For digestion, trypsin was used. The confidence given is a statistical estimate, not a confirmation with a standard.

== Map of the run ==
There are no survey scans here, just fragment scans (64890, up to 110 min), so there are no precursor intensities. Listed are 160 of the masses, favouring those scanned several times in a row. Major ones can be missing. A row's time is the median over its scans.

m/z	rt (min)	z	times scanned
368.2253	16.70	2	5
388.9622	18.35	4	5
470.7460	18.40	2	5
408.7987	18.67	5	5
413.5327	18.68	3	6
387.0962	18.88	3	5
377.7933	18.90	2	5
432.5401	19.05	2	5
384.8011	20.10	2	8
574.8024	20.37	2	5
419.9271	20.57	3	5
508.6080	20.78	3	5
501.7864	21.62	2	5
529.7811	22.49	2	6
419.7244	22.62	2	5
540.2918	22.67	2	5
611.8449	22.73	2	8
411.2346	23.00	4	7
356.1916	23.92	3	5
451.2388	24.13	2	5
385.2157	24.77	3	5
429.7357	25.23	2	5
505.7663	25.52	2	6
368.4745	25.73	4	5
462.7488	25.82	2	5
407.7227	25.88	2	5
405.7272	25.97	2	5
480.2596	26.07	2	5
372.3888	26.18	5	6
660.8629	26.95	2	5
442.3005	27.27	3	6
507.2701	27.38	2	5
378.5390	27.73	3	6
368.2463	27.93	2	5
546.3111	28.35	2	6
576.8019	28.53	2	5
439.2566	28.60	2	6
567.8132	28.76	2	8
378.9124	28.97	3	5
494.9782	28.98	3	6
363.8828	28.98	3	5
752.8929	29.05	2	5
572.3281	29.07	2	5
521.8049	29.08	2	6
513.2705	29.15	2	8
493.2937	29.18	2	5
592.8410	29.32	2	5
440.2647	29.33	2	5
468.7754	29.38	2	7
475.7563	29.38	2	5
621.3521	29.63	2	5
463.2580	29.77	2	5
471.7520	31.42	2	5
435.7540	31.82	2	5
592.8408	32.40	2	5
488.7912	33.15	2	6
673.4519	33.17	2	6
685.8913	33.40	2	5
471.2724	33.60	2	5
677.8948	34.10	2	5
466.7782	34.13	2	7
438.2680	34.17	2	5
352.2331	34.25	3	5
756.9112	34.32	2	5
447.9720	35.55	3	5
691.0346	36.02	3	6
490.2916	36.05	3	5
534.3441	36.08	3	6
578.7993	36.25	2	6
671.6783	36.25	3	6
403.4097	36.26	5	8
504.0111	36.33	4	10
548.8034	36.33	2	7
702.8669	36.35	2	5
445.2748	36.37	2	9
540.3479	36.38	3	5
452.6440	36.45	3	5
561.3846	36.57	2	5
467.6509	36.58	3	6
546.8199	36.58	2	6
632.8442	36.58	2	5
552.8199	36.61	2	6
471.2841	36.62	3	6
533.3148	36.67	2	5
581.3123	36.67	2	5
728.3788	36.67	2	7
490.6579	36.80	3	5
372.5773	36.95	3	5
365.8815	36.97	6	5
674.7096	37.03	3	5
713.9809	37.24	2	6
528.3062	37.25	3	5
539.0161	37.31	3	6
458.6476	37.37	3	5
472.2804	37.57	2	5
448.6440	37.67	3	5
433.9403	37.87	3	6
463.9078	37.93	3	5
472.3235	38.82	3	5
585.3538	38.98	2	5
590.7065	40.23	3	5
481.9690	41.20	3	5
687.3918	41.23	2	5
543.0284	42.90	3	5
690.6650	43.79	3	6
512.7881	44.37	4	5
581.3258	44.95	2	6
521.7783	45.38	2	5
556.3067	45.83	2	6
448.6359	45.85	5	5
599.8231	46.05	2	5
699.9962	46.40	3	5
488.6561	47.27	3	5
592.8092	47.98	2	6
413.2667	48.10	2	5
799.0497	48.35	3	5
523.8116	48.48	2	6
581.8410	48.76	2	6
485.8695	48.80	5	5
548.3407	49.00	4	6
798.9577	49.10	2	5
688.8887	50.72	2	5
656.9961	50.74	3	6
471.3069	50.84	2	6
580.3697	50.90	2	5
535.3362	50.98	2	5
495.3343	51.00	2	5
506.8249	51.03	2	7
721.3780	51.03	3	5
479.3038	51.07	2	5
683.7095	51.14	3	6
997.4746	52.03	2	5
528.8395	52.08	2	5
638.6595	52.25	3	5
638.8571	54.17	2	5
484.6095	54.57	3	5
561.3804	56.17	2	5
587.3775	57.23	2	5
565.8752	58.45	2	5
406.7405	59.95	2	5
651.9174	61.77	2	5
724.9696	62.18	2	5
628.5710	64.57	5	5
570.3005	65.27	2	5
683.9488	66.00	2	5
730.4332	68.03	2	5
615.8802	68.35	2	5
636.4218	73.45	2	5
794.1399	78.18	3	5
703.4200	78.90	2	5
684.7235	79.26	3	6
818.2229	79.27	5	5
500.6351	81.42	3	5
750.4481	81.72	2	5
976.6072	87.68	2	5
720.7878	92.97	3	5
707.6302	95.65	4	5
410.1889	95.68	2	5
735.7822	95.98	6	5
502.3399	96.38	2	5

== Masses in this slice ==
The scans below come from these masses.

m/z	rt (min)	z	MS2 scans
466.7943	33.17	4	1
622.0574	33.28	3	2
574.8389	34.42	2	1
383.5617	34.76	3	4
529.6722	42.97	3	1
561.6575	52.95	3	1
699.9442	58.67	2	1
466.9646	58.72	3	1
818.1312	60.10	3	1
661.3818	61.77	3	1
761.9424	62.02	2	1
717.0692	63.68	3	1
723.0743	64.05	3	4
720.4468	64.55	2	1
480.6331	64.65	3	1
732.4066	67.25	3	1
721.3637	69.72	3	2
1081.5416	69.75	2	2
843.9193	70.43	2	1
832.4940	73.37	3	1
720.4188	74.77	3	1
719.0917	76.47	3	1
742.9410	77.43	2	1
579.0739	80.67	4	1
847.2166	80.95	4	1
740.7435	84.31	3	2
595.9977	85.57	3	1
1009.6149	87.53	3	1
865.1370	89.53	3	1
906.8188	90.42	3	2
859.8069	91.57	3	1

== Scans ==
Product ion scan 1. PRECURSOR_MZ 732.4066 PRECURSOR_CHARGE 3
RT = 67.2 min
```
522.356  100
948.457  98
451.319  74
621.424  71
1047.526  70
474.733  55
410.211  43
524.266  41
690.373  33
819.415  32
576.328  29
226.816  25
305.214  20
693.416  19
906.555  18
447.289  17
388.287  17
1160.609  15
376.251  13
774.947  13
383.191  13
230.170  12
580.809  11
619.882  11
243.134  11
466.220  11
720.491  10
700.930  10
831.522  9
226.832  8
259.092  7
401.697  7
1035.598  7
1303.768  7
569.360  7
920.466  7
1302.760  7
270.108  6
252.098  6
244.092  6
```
Peptide call: [TMTpro]-AAENEEVIEGT[Formyl]VVAK[TMTpro] 0.90
Interpreted peaks: 522.356 = y2 | 948.457 = b6 | 451.319 = y1 | 621.424 = y3 | 1047.526 = b7 | 690.373 = b4 | 819.415 = b5 | 576.328 = b3 | 305.214 = tag ion | 906.555 = y6 | 447.289 = b2 | 1160.609 = b8 | 376.251 = b1 | 243.134 = int. IE | 720.491 = y4 | 831.522 = y5-H2O | 259.092 = int. EE | 1035.598 = y7 | 920.466 = a6 | 244.092 = int. EN

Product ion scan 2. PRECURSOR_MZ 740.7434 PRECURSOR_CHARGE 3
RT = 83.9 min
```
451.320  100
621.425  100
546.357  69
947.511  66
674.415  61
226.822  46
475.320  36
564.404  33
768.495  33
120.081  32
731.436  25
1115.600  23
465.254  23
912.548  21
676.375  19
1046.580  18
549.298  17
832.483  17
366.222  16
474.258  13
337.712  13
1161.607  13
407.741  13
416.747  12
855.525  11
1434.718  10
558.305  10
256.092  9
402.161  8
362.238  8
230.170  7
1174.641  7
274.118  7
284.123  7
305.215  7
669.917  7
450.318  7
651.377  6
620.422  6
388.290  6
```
Peptide call: [TMTpro]-GLAQGTDVS[Formyl]FGSFGLK[TMTpro] 0.90
Interpreted peaks: 451.320 = y1 | 621.425 = y3 | 546.357 = b3 | 947.511 = b7 | 674.415 = b4 | 475.320 = b2 | 564.404 = y2 | 768.495 = y4 | 120.081 = F immonium | 731.436 = b5 | 912.548 = y6 | 1046.580 = b8 | 832.483 = b6 | 1161.607 = b9 | 855.525 = y5 | 1434.718 = b12-H2O | 402.161 = int. QGTD | 362.238 = b1 | 1174.641 = y8 | 305.215 = tag ion

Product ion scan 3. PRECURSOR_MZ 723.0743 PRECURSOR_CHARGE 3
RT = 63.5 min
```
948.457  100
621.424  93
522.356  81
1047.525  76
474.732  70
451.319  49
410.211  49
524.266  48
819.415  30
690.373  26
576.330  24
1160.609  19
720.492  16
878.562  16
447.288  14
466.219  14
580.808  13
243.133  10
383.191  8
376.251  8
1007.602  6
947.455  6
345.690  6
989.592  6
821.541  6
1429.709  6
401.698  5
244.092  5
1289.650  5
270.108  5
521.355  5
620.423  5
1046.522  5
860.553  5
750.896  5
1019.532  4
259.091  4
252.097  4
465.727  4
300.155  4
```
Compared with scan 1, this peptide measures about 28.00 Da lighter. Shared peaks include scan 1's b5, b6, b7, b8, y1, y2, y3 and y4. Moved by the same mass: that scan's y6 to 878.562, y7 to 1007.602.
Peptide call: [TMTpro]-AAENEEVIEGTVVAK[TMTpro] 0.99
Interpreted peaks: 948.457 = b6 | 621.424 = y3 | 522.356 = y2 | 1047.525 = b7 | 451.319 = y1 | 819.415 = b5 | 690.373 = b4 | 576.330 = b3 | 1160.609 = b8 | 720.492 = y4 | 878.562 = y6 | 447.288 = b2 | 243.133 = int. IE | 376.251 = b1 | 1007.602 = y7 | 989.592 = y7-H2O | 821.541 = y5 | 1429.709 = b11-H2O | 244.092 = int. EN | 1289.650 = b9 | 860.553 = y6-H2O | 1019.532 = a7 | 259.091 = int. EE | 300.155 = int. IEG

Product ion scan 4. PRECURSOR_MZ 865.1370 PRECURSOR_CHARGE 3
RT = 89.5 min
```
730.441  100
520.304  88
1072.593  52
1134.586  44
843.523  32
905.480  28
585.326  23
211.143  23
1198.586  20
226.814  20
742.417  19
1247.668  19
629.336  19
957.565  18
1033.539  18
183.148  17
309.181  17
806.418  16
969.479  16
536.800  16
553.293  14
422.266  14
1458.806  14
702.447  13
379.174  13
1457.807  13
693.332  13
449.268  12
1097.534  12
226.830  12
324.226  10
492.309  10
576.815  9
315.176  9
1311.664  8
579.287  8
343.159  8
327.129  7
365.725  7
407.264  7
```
Peptide call: [TMTpro]-GSAPLINDPLLTQYINSLGM[Oxidation]R 0.99
Interpreted peaks: 730.441 = b5 | 520.304 = b3 | 1072.593 = b8 | 1134.586 = y10-CH4SO | 843.523 = b6 | 905.480 = y8-CH4SO | 211.143 = int. PL | 1198.586 = y10 | 742.417 = y7-CH4SO | 1247.668 = y11-CH4SO | 629.336 = y6-CH4SO | 957.565 = b7 | 1033.539 = y9-CH4SO | 183.148 = int. PL-CO | 806.418 = y7 | 969.479 = y8 | 553.293 = int. PLIND | 1458.806 = y13-CH4SO isotope | 702.447 = a5 | 379.174 = y3 | 1457.807 = y13-CH4SO | 693.332 = y6 | 449.268 = b2 | 1097.534 = y9 | 324.226 = int. PLI | 492.309 = a3 | 315.176 = y3-CH4SO | 1311.664 = y11 | 579.287 = y5 | 343.159 = int. IND | 327.129 = int. NDP

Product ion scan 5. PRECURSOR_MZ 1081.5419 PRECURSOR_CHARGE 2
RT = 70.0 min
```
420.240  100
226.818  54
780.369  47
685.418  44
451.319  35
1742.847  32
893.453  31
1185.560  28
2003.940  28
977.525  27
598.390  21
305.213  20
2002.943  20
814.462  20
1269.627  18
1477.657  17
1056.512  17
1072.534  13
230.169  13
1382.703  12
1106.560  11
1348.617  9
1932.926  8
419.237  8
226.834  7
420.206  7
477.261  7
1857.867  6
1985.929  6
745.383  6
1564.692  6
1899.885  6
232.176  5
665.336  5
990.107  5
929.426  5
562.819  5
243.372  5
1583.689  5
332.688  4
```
Peptide call: [TMTpro]-N[Deamidated]GSTDIYEYESFK[TMTpro] 0.99
Interpreted peaks: 420.240 = b1 | 780.369 = b5 | 685.418 = y3 | 451.319 = y1 | 1742.847 = y12 | 893.453 = b6 | 1185.560 = b8 | 977.525 = y5 | 598.390 = y2 | 305.213 = tag ion | 814.462 = y4 | 1269.627 = y7 | 1477.657 = b10 | 1056.512 = b7 | 1072.534 = precursor-H2O 2+ | 1382.703 = y8 | 1106.560 = y6 | 1348.617 = b9 | 477.261 = b2 | 1564.692 = b11 | 665.336 = b4

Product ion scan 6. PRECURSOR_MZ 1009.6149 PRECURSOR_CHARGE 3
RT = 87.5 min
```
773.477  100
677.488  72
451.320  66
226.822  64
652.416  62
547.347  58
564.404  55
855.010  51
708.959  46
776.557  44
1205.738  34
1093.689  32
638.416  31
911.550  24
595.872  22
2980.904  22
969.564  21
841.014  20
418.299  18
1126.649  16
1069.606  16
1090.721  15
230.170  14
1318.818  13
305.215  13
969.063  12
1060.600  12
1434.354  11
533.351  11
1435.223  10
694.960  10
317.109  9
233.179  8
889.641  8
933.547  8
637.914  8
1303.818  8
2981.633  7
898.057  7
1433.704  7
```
Peptide call: [TMTpro]-LNK[TMTpro]EPIIEYLN[Deamidated]SNIVLLK[TMTpro] 0.99
Interpreted peaks: 773.477 = b8 2+ | 677.488 = y3 | 451.320 = y1 | 652.416 = b6 2+ | 547.347 = b4 2+ | 564.404 = y2 | 855.010 = b9 2+ | 708.959 = b7 2+ | 776.557 = y4 | 1205.738 = y8 | 1093.689 = b4 | 911.550 = b10 2+ | 595.872 = b5 2+ | 969.564 = b11 2+ isotope | 418.299 = b1 | 1069.606 = b13 2+ | 1090.721 = y7 | 1318.818 = y9 | 305.215 = tag ion | 969.063 = b11 2+ | 1060.600 = b13-H2O 2+ | 317.109 = int. N[Deamidated]SN | 889.641 = y5 | 1303.818 = b6

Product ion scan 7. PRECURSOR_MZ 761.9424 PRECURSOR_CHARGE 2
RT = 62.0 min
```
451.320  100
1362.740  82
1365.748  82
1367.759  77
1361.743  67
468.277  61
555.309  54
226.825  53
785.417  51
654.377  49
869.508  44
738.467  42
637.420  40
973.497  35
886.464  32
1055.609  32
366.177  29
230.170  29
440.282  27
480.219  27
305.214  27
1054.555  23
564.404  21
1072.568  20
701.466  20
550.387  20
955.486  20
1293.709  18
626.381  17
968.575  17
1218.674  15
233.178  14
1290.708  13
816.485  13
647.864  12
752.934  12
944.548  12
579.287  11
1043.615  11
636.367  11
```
Peptide call: [TMTpro]-YSVMTSVK[TMTpro] 0.99
Interpreted peaks: 451.320 = y1 | 468.277 = b1 | 555.309 = b2 | 785.417 = b4 | 654.377 = b3 | 869.508 = y5 | 738.467 = y4 | 637.420 = y3 | 973.497 = b6 | 886.464 = b5 | 1055.609 = y7 | 440.282 = a1 | 305.214 = tag ion | 1054.555 = b7-H2O | 1072.568 = b7 | 550.387 = y2 | 955.486 = b6-H2O | 626.381 = a3 | 968.575 = y6 | 752.934 = precursor-H2O 2+ | 636.367 = b3-H2O

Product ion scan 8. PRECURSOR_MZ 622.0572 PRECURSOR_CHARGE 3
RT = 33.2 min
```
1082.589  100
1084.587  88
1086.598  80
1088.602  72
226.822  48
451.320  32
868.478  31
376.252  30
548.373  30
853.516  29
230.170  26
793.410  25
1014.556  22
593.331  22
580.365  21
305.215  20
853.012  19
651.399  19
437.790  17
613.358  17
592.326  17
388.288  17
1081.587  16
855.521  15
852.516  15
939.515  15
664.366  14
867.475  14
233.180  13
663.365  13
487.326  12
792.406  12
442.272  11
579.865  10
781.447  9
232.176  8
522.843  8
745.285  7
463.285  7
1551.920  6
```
Peptide call: [TMTpro]-HK[TMTpro]VANSAPK[TMTpro] 0.90
Interpreted peaks: 451.320 = y1 | 548.373 = y2 | 305.215 = tag ion | 437.790 = b2 2+ | 487.326 = b3 2+ | 442.272 = b1 | 579.865 = b5 2+ | 522.843 = b4 2+

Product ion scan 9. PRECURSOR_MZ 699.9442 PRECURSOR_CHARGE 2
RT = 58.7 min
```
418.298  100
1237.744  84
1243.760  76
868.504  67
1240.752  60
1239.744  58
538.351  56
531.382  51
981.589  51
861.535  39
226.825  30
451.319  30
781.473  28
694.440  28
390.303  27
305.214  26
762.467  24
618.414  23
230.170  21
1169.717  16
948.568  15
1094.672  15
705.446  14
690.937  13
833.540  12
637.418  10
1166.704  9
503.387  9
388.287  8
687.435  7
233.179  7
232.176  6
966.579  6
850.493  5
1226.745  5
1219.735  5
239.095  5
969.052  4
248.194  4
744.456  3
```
Peptide call: [TMTpro]-LISSGVSK[TMTpro] 0.99
Interpreted peaks: 418.298 = b1 | 868.504 = y6 | 538.351 = y2 | 531.382 = b2 | 981.589 = y7 | 861.535 = b6 | 451.319 = y1 | 781.473 = y5 | 694.440 = y4 | 390.303 = a1 | 305.214 = tag ion | 762.467 = b5 | 618.414 = b3 | 948.568 = b7 | 705.446 = b4 | 690.937 = precursor-H2O 2+ | 833.540 = a6 | 637.418 = y3 | 503.387 = a2 | 687.435 = b4-H2O | 850.493 = y6-H2O | 744.456 = b5-H2O

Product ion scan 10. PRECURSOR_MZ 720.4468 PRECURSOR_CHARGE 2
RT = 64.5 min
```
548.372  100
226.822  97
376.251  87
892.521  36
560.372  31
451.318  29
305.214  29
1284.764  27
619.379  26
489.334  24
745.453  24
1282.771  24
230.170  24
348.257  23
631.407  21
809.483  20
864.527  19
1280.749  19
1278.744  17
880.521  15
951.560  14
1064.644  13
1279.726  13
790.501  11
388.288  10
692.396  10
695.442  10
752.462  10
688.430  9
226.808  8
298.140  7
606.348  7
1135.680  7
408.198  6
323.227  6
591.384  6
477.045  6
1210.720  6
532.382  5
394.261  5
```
Peptide call: [TMTpro]-ALAAGGFPK[TMTpro] 0.99
Interpreted peaks: 548.372 = y2 | 376.251 = b1 | 892.521 = b7 | 560.372 = b3 | 451.318 = y1 | 305.214 = tag ion | 489.334 = b2 | 745.453 = b6 | 348.257 = a1 | 631.407 = b4 | 809.483 = y5 | 864.527 = a7 | 880.521 = y6 | 951.560 = y7 | 1064.644 = y8 | 695.442 = y3 | 752.462 = y4 | 688.430 = b5 | 532.382 = a3

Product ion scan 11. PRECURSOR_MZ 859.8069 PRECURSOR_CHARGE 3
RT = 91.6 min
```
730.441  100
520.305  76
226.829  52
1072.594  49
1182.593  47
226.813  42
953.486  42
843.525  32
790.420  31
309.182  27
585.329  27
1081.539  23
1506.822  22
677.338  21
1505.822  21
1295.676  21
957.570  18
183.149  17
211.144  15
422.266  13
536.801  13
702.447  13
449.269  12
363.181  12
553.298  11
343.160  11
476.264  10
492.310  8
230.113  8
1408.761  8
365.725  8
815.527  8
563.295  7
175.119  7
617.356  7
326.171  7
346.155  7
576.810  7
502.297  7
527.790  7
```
Compared with scan 4, the neutral mass is about 15.99 Da lighter. Shared peaks include scan 4's b2, b3, b5, b6, b7 and b8. Shifted by that mass: that scan's y3 to 363.181, y5 to 563.295, y6 to 677.338, y7 to 790.420, y8 to 953.486.
Peptide call: [TMTpro]-GSAPLINDPLLTQYINSLGMR 0.99
Interpreted peaks: 730.441 = b5 | 520.305 = b3 | 1072.594 = b8 | 1182.593 = y10 | 953.486 = y8 | 843.525 = b6 | 790.420 = y7 | 1081.539 = y9 | 1506.822 = y13 isotope | 677.338 = y6 | 1505.822 = y13 | 1295.676 = y11 | 957.570 = b7 | 183.149 = int. PL-CO | 211.144 = int. PL | 702.447 = a5 | 449.269 = b2 | 363.181 = y3 | 553.298 = int. PLIND | 343.160 = int. IND | 476.264 = y4 | 492.310 = a3 | 230.113 = int. TQ | 1408.761 = y12 | 815.527 = a6 | 563.295 = y5 | 175.119 = y1 | 617.356 = b4 | 326.171 = int. DPL | 346.155 = y3-NH3 | 502.297 = b3-H2O

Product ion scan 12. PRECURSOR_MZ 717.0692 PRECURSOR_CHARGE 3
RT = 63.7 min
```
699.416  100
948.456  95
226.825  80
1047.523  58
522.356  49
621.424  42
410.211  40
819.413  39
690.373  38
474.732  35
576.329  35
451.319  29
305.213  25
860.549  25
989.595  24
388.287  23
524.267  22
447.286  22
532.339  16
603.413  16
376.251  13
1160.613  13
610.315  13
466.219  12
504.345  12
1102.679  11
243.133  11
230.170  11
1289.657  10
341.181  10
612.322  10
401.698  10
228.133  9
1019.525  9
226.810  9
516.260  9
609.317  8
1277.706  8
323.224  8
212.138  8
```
Against scan 3, the neutral mass is about 18.02 Da lighter. Recurring here: scan 3's b5, b6, b7, b8, b9, y1, y2 and y3. Moved by the same mass: that scan's y6 to 860.549, y7 to 989.595.
Peptide call: [TMTpro]-AAENEEVIEGT[Dehydrated]VVAK[TMTpro] 0.85 or other 0.15
Interpreted peaks: 948.456 = b6 | 1047.523 = b7 | 522.356 = y2 | 621.424 = y3 | 819.413 = b5 | 690.373 = b4 | 576.329 = b3 | 451.319 = y1 | 305.213 = tag ion | 860.549 = y6 | 989.595 = y7 | 447.286 = b2 | 603.413 = y3-H2O | 376.251 = b1 | 1160.613 = b8 | 504.345 = y2-H2O | 1102.679 = y8 | 243.133 = int. IE | 1289.657 = b9 | 1019.525 = a7

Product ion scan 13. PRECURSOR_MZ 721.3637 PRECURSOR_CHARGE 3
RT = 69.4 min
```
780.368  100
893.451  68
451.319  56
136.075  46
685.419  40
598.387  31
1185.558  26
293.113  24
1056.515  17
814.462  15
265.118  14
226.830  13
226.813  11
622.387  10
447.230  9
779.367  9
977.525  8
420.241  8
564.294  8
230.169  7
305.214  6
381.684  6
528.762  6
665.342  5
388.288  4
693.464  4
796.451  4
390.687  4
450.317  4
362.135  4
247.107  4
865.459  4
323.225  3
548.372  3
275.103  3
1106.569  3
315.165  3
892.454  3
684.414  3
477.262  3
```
The same neutral mass as scan 5, at another charge. The peaks in common include that scan's b7, b8, y1, y2, y3, y4, y5 and y6.
Peptide call: [TMTpro]-N[Deamidated]GSTDIYEYESFK[TMTpro] 0.99
Interpreted peaks: 780.368 = b5 | 893.451 = b6 | 451.319 = y1 | 136.075 = Y immonium | 685.419 = y3 | 598.387 = y2 | 1185.558 = b8 | 293.113 = int. YE | 1056.515 = b7 | 814.462 = y4 | 265.118 = int. YE-CO | 977.525 = y5 | 420.241 = b1 | 564.294 = b3 | 305.214 = tag ion | 665.342 = b4 | 796.451 = y4-H2O | 865.459 = a6 | 275.103 = int. YE-H2O | 1106.569 = y6 | 477.262 = b2

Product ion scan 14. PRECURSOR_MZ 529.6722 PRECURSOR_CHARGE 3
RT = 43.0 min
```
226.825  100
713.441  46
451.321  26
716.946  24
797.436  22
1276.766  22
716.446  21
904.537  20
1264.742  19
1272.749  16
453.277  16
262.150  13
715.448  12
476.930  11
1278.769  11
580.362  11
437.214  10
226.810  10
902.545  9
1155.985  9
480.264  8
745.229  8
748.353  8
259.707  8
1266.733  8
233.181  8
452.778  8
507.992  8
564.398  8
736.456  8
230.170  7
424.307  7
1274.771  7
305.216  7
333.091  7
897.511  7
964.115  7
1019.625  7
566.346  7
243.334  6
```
Peptide call: no peptide assigned

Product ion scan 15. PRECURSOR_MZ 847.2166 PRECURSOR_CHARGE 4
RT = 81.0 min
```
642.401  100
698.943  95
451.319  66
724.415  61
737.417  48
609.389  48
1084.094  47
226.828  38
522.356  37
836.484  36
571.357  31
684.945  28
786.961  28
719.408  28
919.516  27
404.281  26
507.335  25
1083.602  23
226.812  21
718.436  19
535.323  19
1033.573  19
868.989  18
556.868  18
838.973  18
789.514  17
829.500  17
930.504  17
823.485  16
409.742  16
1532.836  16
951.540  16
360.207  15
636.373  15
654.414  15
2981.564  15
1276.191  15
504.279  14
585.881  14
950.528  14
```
Peptide call: [TMTpro]-VMTTVNGNVTDITYHEVFGK[TMTpro]PVSIR 0.90
Interpreted peaks: 737.417 = b4 | 1084.094 = y16 2+ isotope | 836.484 = b5 | 571.357 = y5 | 786.961 = y11 2+ | 719.408 = b4-H2O | 404.281 = b1 | 507.335 = a2 | 1083.602 = y16 2+ | 718.436 = y10 2+ | 535.323 = b2 | 636.373 = b3 | 950.528 = b6
Probable second peptide in the scan: [TMTpro]-K[TMTpro]LYVGNLPYSVDDEALHQHFAQFGAVDSAK[TMTpro] (5+), giving 451.319 = y1 | 522.356 = y2 | 609.389 = y3 | 724.415 = y4 | 823.485 = y5 | 951.540 = y7

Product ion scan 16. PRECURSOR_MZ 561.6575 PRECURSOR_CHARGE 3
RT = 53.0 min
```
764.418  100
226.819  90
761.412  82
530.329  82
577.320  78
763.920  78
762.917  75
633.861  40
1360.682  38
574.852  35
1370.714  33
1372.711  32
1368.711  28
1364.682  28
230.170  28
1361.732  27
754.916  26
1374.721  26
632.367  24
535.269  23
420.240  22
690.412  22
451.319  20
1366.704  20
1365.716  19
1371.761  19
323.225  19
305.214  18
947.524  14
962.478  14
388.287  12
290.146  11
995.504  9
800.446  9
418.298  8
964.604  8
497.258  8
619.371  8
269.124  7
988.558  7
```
Peptide call: [TMTpro]-DDAK[TMTpro]DLIER 0.99
Interpreted peaks: 530.329 = y4 | 577.320 = b5 2+ | 633.861 = b6 2+ | 574.852 = y7 2+ | 754.916 = b8 2+ | 632.367 = y8 2+ | 535.269 = b2 | 420.240 = b1 | 690.412 = b7 2+ | 305.214 = tag ion | 619.371 = int. DAK[TMTpro]

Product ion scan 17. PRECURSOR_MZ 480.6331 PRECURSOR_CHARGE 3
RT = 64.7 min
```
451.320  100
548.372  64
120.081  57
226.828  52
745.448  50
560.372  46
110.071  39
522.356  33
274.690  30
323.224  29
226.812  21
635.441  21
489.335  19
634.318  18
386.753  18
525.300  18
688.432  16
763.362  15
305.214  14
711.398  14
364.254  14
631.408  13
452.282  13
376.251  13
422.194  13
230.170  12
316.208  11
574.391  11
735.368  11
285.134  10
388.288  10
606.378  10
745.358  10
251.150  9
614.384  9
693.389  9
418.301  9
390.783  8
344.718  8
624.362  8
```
Same neutral mass as scan 10, at another charge and at about the same time. Shared peaks include scan 10's b1, b2, b3, b4, b5, b6, y1 and y2.
Peptide call: [TMTpro]-ALAAGGFPK[TMTpro] 0.99
Interpreted peaks: 451.320 = y1 | 548.372 = y2 | 120.081 = F immonium | 745.448 = b6 | 560.372 = b3 | 274.690 = y2 2+ | 489.335 = b2 | 688.432 = b5 | 305.214 = tag ion | 631.408 = b4 | 376.251 = b1

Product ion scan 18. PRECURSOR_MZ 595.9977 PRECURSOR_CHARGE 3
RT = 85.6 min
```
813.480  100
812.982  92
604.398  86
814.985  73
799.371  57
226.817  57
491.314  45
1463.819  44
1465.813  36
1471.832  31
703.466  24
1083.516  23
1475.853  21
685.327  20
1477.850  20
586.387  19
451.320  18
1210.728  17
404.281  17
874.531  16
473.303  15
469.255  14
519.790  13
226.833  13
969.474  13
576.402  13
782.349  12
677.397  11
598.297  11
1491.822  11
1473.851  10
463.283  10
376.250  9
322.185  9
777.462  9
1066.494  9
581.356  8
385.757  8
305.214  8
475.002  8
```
Peptide call: [TMTpro]-VSLVNGLNSEFFR 0.99
Interpreted peaks: 604.398 = b3 | 799.371 = y6 | 491.314 = b2 | 703.466 = b4 | 1083.516 = y9 | 685.327 = y5 | 586.387 = b3-H2O | 404.281 = b1 | 874.531 = b6 | 473.303 = b2-H2O | 469.255 = y3 | 969.474 = y8 | 576.402 = a3 | 782.349 = y6-NH3 | 598.297 = y4 | 322.185 = y2 | 1066.494 = y9-NH3 | 305.214 = tag ion

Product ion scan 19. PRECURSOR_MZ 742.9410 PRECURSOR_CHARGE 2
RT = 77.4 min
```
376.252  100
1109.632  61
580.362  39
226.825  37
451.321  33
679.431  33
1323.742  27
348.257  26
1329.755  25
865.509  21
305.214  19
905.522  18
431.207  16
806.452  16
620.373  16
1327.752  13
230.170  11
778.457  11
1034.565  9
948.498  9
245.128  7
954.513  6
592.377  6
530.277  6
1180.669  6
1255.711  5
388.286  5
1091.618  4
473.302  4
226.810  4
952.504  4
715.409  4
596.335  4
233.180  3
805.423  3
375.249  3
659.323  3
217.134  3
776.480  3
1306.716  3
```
Peptide call: [TMTpro]-APFWVEK[TMTpro] 0.99
Interpreted peaks: 376.252 = b1 | 1109.632 = y6 | 580.362 = y2 | 451.321 = y1 | 679.431 = y3 | 348.257 = a1 | 865.509 = y4 | 305.214 = tag ion | 905.522 = b5 | 431.207 = int. PFW | 806.452 = b4 | 620.373 = b3 | 778.457 = a4 | 1034.565 = b6 | 245.128 = int. PF | 592.377 = a3 | 530.277 = int. PFWV | 1091.618 = y6-H2O | 473.302 = b2 | 659.323 = int. PFWVE | 217.134 = int. PF-CO

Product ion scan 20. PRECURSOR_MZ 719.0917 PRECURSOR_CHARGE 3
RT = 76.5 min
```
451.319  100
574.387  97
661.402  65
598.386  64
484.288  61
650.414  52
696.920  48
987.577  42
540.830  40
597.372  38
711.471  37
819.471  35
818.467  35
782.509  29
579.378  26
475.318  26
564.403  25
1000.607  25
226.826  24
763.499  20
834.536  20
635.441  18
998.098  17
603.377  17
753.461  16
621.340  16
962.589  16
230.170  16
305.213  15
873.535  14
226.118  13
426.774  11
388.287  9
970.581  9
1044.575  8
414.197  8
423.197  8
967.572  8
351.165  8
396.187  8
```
Peptide call: [TMTpro]-GIVPTTNPTSTAIFK[TMTpro] 0.99
Interpreted peaks: 451.319 = y1 | 574.387 = b3 | 598.386 = y2 | 987.577 = b7 | 711.471 = y3 | 782.509 = y4 | 475.318 = b2 | 305.213 = tag ion | 873.535 = b6 | 970.581 = y6 | 414.197 = int. PTTN

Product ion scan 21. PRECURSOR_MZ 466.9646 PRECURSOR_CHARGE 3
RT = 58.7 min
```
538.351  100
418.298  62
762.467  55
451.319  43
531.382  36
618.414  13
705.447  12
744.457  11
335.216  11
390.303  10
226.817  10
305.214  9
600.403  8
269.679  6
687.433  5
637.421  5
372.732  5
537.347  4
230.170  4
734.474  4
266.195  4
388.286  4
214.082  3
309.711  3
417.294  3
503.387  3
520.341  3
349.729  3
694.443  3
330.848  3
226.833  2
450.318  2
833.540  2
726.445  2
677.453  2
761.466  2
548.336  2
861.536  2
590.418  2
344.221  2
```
The same neutral mass as scan 9, in a different charge state and at about the same time. Shared peaks include scan 9's b3, b4, b5, b6, y1, y2, y3 and y4.
Peptide call: [TMTpro]-LISSGVSK[TMTpro] 0.99
Interpreted peaks: 538.351 = y2 | 418.298 = b1 | 762.467 = b5 | 451.319 = y1 | 531.382 = b2 | 618.414 = b3 | 705.447 = b4 | 744.457 = b5-H2O | 390.303 = a1 | 305.214 = tag ion | 600.403 = b3-H2O | 269.679 = y2 2+ | 687.433 = b4-H2O | 637.421 = y3 | 734.474 = a5 | 503.387 = a2 | 520.341 = y2-H2O | 694.443 = y4 | 833.540 = a6 | 677.453 = a4 | 861.536 = b6 | 590.418 = a3

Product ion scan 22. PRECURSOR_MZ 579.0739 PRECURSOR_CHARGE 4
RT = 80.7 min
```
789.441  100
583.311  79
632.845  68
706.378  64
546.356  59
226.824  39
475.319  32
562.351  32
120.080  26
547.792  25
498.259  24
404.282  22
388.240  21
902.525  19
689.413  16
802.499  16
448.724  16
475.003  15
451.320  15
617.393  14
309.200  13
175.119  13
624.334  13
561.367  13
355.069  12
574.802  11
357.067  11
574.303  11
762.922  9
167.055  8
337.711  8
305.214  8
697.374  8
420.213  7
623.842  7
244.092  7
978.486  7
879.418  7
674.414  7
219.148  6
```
Peptide call: [TMTpro]-VAAAGDLFVAVVGHQADGRR 0.99
Interpreted peaks: 789.441 = b6 | 583.311 = y11 2+ | 632.845 = y12 2+ | 706.378 = y13 2+ | 546.356 = b3 | 475.319 = b2 | 120.080 = F immonium | 547.792 = y10 2+ | 498.259 = y9 2+ | 404.282 = b1 | 388.240 = y3 | 902.525 = b7 | 448.724 = y8 2+ | 617.393 = b4 | 175.119 = y1 | 624.334 = y12-NH3 2+ | 574.802 = y11-NH3 2+ | 574.303 = y5 | 762.922 = y14 2+ | 305.214 = tag ion | 697.374 = y13-H2O 2+ | 420.213 = y7 2+ | 623.842 = y12-H2O 2+ | 244.092 = int. AGD | 978.486 = y9-NH3 | 879.418 = y8-NH3 | 674.414 = b5

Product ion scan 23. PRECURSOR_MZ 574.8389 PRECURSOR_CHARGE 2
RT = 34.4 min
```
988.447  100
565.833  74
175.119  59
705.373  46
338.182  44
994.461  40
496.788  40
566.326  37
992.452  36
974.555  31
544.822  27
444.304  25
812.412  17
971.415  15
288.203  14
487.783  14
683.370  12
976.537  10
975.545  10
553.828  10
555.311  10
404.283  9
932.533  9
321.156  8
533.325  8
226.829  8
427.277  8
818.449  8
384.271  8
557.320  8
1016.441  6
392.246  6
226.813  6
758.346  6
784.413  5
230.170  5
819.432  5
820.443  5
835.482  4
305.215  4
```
Peptide call: [TMTpro]-VEGDLRR 0.90
Interpreted peaks: 565.833 = precursor-H2O 2+ | 175.119 = y1 | 705.373 = b4 | 566.326 = precursor-NH3 2+ | 974.555 = b6 | 444.304 = y3 | 487.783 = b6 2+ | 404.283 = b1 | 533.325 = b2 | 427.277 = y3-NH3 | 305.215 = tag ion

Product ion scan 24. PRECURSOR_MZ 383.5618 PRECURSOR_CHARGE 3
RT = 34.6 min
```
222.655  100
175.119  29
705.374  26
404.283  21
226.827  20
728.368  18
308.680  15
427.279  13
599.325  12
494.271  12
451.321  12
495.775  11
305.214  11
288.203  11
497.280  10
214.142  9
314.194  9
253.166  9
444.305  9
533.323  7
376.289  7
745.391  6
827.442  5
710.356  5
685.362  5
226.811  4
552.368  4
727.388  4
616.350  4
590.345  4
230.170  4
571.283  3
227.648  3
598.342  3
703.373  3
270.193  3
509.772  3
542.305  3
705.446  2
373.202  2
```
The same neutral mass as scan 23, in a different charge state and at about the same time. The peaks in common include that scan's b1, b2, b4, y1 and y3.
Peptide call: [TMTpro]-VEGDLRR 0.99
Interpreted peaks: 222.655 = y3 2+ | 175.119 = y1 | 705.374 = b4 | 404.283 = b1 | 728.368 = y6-NH3 | 308.680 = y5 2+ | 427.279 = y3-NH3 | 599.325 = y5-NH3 | 305.214 = tag ion | 214.142 = y3-NH3 2+ | 314.194 = y2-NH3 | 444.305 = y3 | 533.323 = b2 | 376.289 = a1 | 745.391 = y6 | 727.388 = y6-H2O | 616.350 = y5 | 590.345 = b3 | 598.342 = y5-H2O | 270.193 = int. LR | 542.305 = y4-NH3 | 373.202 = y6 2+

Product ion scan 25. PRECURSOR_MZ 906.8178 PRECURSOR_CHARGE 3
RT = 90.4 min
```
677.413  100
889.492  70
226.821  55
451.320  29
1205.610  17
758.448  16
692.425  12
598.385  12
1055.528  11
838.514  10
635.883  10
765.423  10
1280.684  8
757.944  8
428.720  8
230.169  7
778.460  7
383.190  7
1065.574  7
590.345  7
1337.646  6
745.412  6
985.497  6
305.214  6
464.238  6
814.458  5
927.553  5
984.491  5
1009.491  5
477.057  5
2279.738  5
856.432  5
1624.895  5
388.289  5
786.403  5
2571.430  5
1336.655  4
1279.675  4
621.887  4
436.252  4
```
Peptide call: [TMTpro]-MMFAAAGAPAPVADSVLTDFK[TMTpro] 0.90
Interpreted peaks: 451.320 = y1 | 1205.610 = b10-H2O | 598.385 = y2 | 1055.528 = b8 | 985.497 = b7 isotope | 305.214 = tag ion | 814.458 = y4 | 984.491 = b7 | 856.432 = b5 | 436.252 = b1

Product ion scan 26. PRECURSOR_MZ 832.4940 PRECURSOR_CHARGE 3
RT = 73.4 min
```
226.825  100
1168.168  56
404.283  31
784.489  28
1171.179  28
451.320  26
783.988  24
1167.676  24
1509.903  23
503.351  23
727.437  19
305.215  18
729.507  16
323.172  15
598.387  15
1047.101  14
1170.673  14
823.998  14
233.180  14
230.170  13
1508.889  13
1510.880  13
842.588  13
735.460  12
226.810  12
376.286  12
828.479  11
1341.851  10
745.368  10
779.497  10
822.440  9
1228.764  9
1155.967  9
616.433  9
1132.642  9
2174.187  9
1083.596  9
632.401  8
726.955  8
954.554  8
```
Peptide call: [TMTpro]-VVLYGSGK[TMTpro]ENIEFK[TMTpro] 0.99
Interpreted peaks: 404.283 = b1 | 451.320 = y1 | 503.351 = b2 | 727.437 = y3 | 305.215 = tag ion | 598.387 = y2 | 376.286 = a1 | 828.479 = b10 2+ | 779.497 = b4 | 616.433 = b3 | 1083.596 = y6 | 954.554 = y5

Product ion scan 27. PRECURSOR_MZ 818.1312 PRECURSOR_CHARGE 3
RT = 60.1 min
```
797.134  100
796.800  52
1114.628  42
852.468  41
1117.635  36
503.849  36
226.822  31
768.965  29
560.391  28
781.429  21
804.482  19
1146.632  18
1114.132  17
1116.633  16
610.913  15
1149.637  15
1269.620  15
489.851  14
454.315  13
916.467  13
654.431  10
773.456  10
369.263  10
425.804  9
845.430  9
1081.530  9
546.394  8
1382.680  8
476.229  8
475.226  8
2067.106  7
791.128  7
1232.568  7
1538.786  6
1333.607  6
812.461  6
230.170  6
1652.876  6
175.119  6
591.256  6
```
Peptide call: [TMTpro]-K[TMTpro]IGVLTSGGDAPGM[Oxidation]NAAIR 0.99
Interpreted peaks: 797.134 = precursor-CH4SO 3+ isotope | 796.800 = precursor-CH4SO 3+ | 852.468 = y9-CH4SO | 503.849 = b4 2+ | 768.965 = b10 2+ | 560.391 = b5 2+ | 781.429 = y8-CH4SO | 804.482 = b11 2+ | 610.913 = b6 2+ | 1269.620 = y14-CH4SO | 454.315 = b3 2+ | 916.467 = y9 | 654.431 = b7 2+ | 369.263 = b1 2+ | 425.804 = b2 2+ | 845.430 = y8 | 1232.568 = y13 | 1538.786 = y17-CH4SO | 1333.607 = y14 | 812.461 = precursor-NH3 3+ | 175.119 = y1

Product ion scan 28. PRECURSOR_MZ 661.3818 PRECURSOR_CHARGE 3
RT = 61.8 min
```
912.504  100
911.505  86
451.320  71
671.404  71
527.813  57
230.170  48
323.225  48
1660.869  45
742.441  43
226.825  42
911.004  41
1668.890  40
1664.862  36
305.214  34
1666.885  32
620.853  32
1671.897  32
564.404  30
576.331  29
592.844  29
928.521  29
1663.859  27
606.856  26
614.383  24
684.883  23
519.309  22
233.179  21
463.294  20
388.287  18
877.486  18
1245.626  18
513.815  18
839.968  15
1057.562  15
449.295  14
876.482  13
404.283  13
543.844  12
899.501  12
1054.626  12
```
Peptide call: [TMTpro]-K[TMTpro]GMEWAGYK[TMTpro] 0.99
Interpreted peaks: 451.320 = y1 | 671.404 = y3 | 527.813 = b4 2+ | 742.441 = y4 | 305.214 = tag ion | 620.853 = b5 2+ | 928.521 = y5 | 614.383 = y2 | 684.883 = b7 2+ | 463.294 = b3 2+ | 1245.626 = y8 | 1057.562 = y6 | 1054.626 = b4

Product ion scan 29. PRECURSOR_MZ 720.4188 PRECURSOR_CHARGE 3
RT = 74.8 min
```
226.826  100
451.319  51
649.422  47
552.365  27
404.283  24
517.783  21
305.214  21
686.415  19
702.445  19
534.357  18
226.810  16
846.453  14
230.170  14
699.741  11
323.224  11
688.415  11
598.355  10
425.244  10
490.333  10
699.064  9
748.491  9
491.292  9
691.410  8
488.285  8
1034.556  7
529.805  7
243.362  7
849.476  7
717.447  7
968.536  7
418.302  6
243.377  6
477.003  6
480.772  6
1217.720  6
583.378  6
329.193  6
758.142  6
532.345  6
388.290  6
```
Peptide call: [TMTpro]-VPANYNAITVTIM[Oxidation]K[TMTpro] 0.90
Interpreted peaks: 451.319 = y1 | 404.283 = b1 | 305.214 = tag ion | 686.415 = b4 | 534.357 = y2-CH4SO | 598.355 = y2 | 748.491 = y4-CH4SO | 1034.556 = b7 | 849.476 = b5

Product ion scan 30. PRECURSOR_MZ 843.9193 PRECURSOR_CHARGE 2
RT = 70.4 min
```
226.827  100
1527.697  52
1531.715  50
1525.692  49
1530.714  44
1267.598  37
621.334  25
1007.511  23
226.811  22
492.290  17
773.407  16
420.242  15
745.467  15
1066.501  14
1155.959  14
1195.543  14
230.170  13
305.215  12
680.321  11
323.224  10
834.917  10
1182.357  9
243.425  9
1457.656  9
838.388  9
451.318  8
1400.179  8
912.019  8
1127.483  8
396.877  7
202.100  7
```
Peptide call: [TMTpro]-DMEGTVEEIGFR 0.90
Interpreted peaks: 1267.598 = y11 | 621.334 = y5 | 1007.511 = y9 | 492.290 = y4 | 420.242 = b1 | 1066.501 = b7 | 1195.543 = b8 | 305.215 = tag ion | 680.321 = b3 | 834.917 = precursor-H2O 2+ | 838.388 = b5

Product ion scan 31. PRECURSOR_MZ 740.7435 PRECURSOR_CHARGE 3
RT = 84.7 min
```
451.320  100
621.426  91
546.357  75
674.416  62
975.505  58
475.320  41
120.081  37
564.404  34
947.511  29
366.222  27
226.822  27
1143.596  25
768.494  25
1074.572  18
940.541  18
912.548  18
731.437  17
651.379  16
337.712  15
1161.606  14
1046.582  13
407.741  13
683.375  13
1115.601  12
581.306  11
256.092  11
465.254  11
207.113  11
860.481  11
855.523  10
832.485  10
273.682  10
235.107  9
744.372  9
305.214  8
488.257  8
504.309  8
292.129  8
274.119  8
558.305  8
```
Same precursor as scan 2. A modification may sit on another residue here, which would move the fragments between the two sites. The peaks in common include that scan's b5, b9, y1, y2, y3, y4, y5 and y6.
Peptide call: [TMTpro]-GLAQGT[Formyl]DVSFGSFGLK[TMTpro] 0.80 or [TMTpro]-GLAQGTDVS[Formyl]FGSFGLK[TMTpro] 0.10
Interpreted peaks under the best match: 451.320 = y1 | 621.426 = y3 | 546.357 = b3 | 674.416 = b4 | 975.505 = b7 | 475.320 = b2 | 120.081 = F immonium | 564.404 = y2 | 947.511 = a7 | 1143.596 = b9-H2O | 768.494 = y4 | 1074.572 = b8 | 912.548 = y6 | 731.437 = b5 | 1161.606 = b9 | 1046.582 = a8 | 207.113 = int. SF-CO | 860.481 = b6 | 855.523 = y5 | 832.485 = a6 | 235.107 = int. SF | 305.214 = tag ion | 292.129 = int. SFG | 274.119 = int. SFG-H2O

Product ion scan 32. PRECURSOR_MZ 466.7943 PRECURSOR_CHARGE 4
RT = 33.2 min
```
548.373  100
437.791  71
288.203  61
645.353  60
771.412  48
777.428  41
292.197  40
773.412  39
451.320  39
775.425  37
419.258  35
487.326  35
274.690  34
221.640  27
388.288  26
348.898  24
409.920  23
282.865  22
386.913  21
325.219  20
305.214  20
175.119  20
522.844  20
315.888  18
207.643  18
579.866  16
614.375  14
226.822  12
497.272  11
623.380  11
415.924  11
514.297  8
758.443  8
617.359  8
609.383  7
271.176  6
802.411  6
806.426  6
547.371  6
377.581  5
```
Same neutral mass as scan 8, at another charge and at about the same time. Shared peaks include scan 8's b2 2+, b3 2+, b4 2+, b5 2+, y1 and y2.
Peptide call: [TMTpro]-HK[TMTpro]VANSAPK[TMTpro] 0.99
Interpreted peaks: 548.373 = y2 | 437.791 = b2 2+ | 292.197 = b2 3+ | 451.320 = y1 | 487.326 = b3 2+ | 274.690 = y2 2+ | 221.640 = b1 2+ | 348.898 = b4 3+ | 386.913 = b5 3+ | 325.219 = b3 3+ | 305.214 = tag ion | 522.844 = b4 2+ | 579.866 = b5 2+ | 614.375 = b6-H2O 2+ | 623.380 = b6 2+ | 415.924 = b6 3+

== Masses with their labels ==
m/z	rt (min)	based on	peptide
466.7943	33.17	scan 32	[TMTpro]-HK[TMTpro]VANSAPK[TMTpro]
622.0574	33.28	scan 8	[TMTpro]-HK[TMTpro]VANSAPK[TMTpro]
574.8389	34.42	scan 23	[TMTpro]-VEGDLRR
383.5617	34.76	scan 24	[TMTpro]-VEGDLRR
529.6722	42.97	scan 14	unassigned
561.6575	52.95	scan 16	[TMTpro]-DDAK[TMTpro]DLIER
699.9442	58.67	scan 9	[TMTpro]-LISSGVSK[TMTpro]
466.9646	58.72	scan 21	[TMTpro]-LISSGVSK[TMTpro]
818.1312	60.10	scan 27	[TMTpro]-K[TMTpro]IGVLTSGGDAPGM[Oxidation]NAAIR
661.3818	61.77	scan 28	[TMTpro]-K[TMTpro]GMEWAGYK[TMTpro]
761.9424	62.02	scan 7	[TMTpro]-YSVMTSVK[TMTpro]
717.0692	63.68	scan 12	[TMTpro]-AAENEEVIEGT[Dehydrated]VVAK[TMTpro]
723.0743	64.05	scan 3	[TMTpro]-AAENEEVIEGTVVAK[TMTpro]
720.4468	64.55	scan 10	[TMTpro]-ALAAGGFPK[TMTpro]
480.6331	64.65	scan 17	[TMTpro]-ALAAGGFPK[TMTpro]
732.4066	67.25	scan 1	[TMTpro]-AAENEEVIEGT[Formyl]VVAK[TMTpro]
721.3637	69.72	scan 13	[TMTpro]-N[Deamidated]GSTDIYEYESFK[TMTpro]
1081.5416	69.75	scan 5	[TMTpro]-N[Deamidated]GSTDIYEYESFK[TMTpro]
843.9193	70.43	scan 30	[TMTpro]-DMEGTVEEIGFR
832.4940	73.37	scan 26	[TMTpro]-VVLYGSGK[TMTpro]ENIEFK[TMTpro]
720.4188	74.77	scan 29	[TMTpro]-VPANYNAITVTIM[Oxidation]K[TMTpro]
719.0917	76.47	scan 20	[TMTpro]-GIVPTTNPTSTAIFK[TMTpro]
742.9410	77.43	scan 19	[TMTpro]-APFWVEK[TMTpro]
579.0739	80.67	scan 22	[TMTpro]-VAAAGDLFVAVVGHQADGRR
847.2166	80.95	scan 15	[TMTpro]-VMTTVNGNVTDITYHEVFGK[TMTpro]PVSIR
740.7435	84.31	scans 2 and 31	[TMTpro]-GLAQGTDVS[Formyl]FGSFGLK[TMTpro]
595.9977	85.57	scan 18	[TMTpro]-VSLVNGLNSEFFR
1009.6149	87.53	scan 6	[TMTpro]-LNK[TMTpro]EPIIEYLN[Deamidated]SNIVLLK[TMTpro]
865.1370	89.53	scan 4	[TMTpro]-GSAPLINDPLLTQYINSLGM[Oxidation]R
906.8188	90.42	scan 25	[TMTpro]-MMFAAAGAPAPVADSVLTDFK[TMTpro]
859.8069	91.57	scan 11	[TMTpro]-GSAPLINDPLLTQYINSLGMR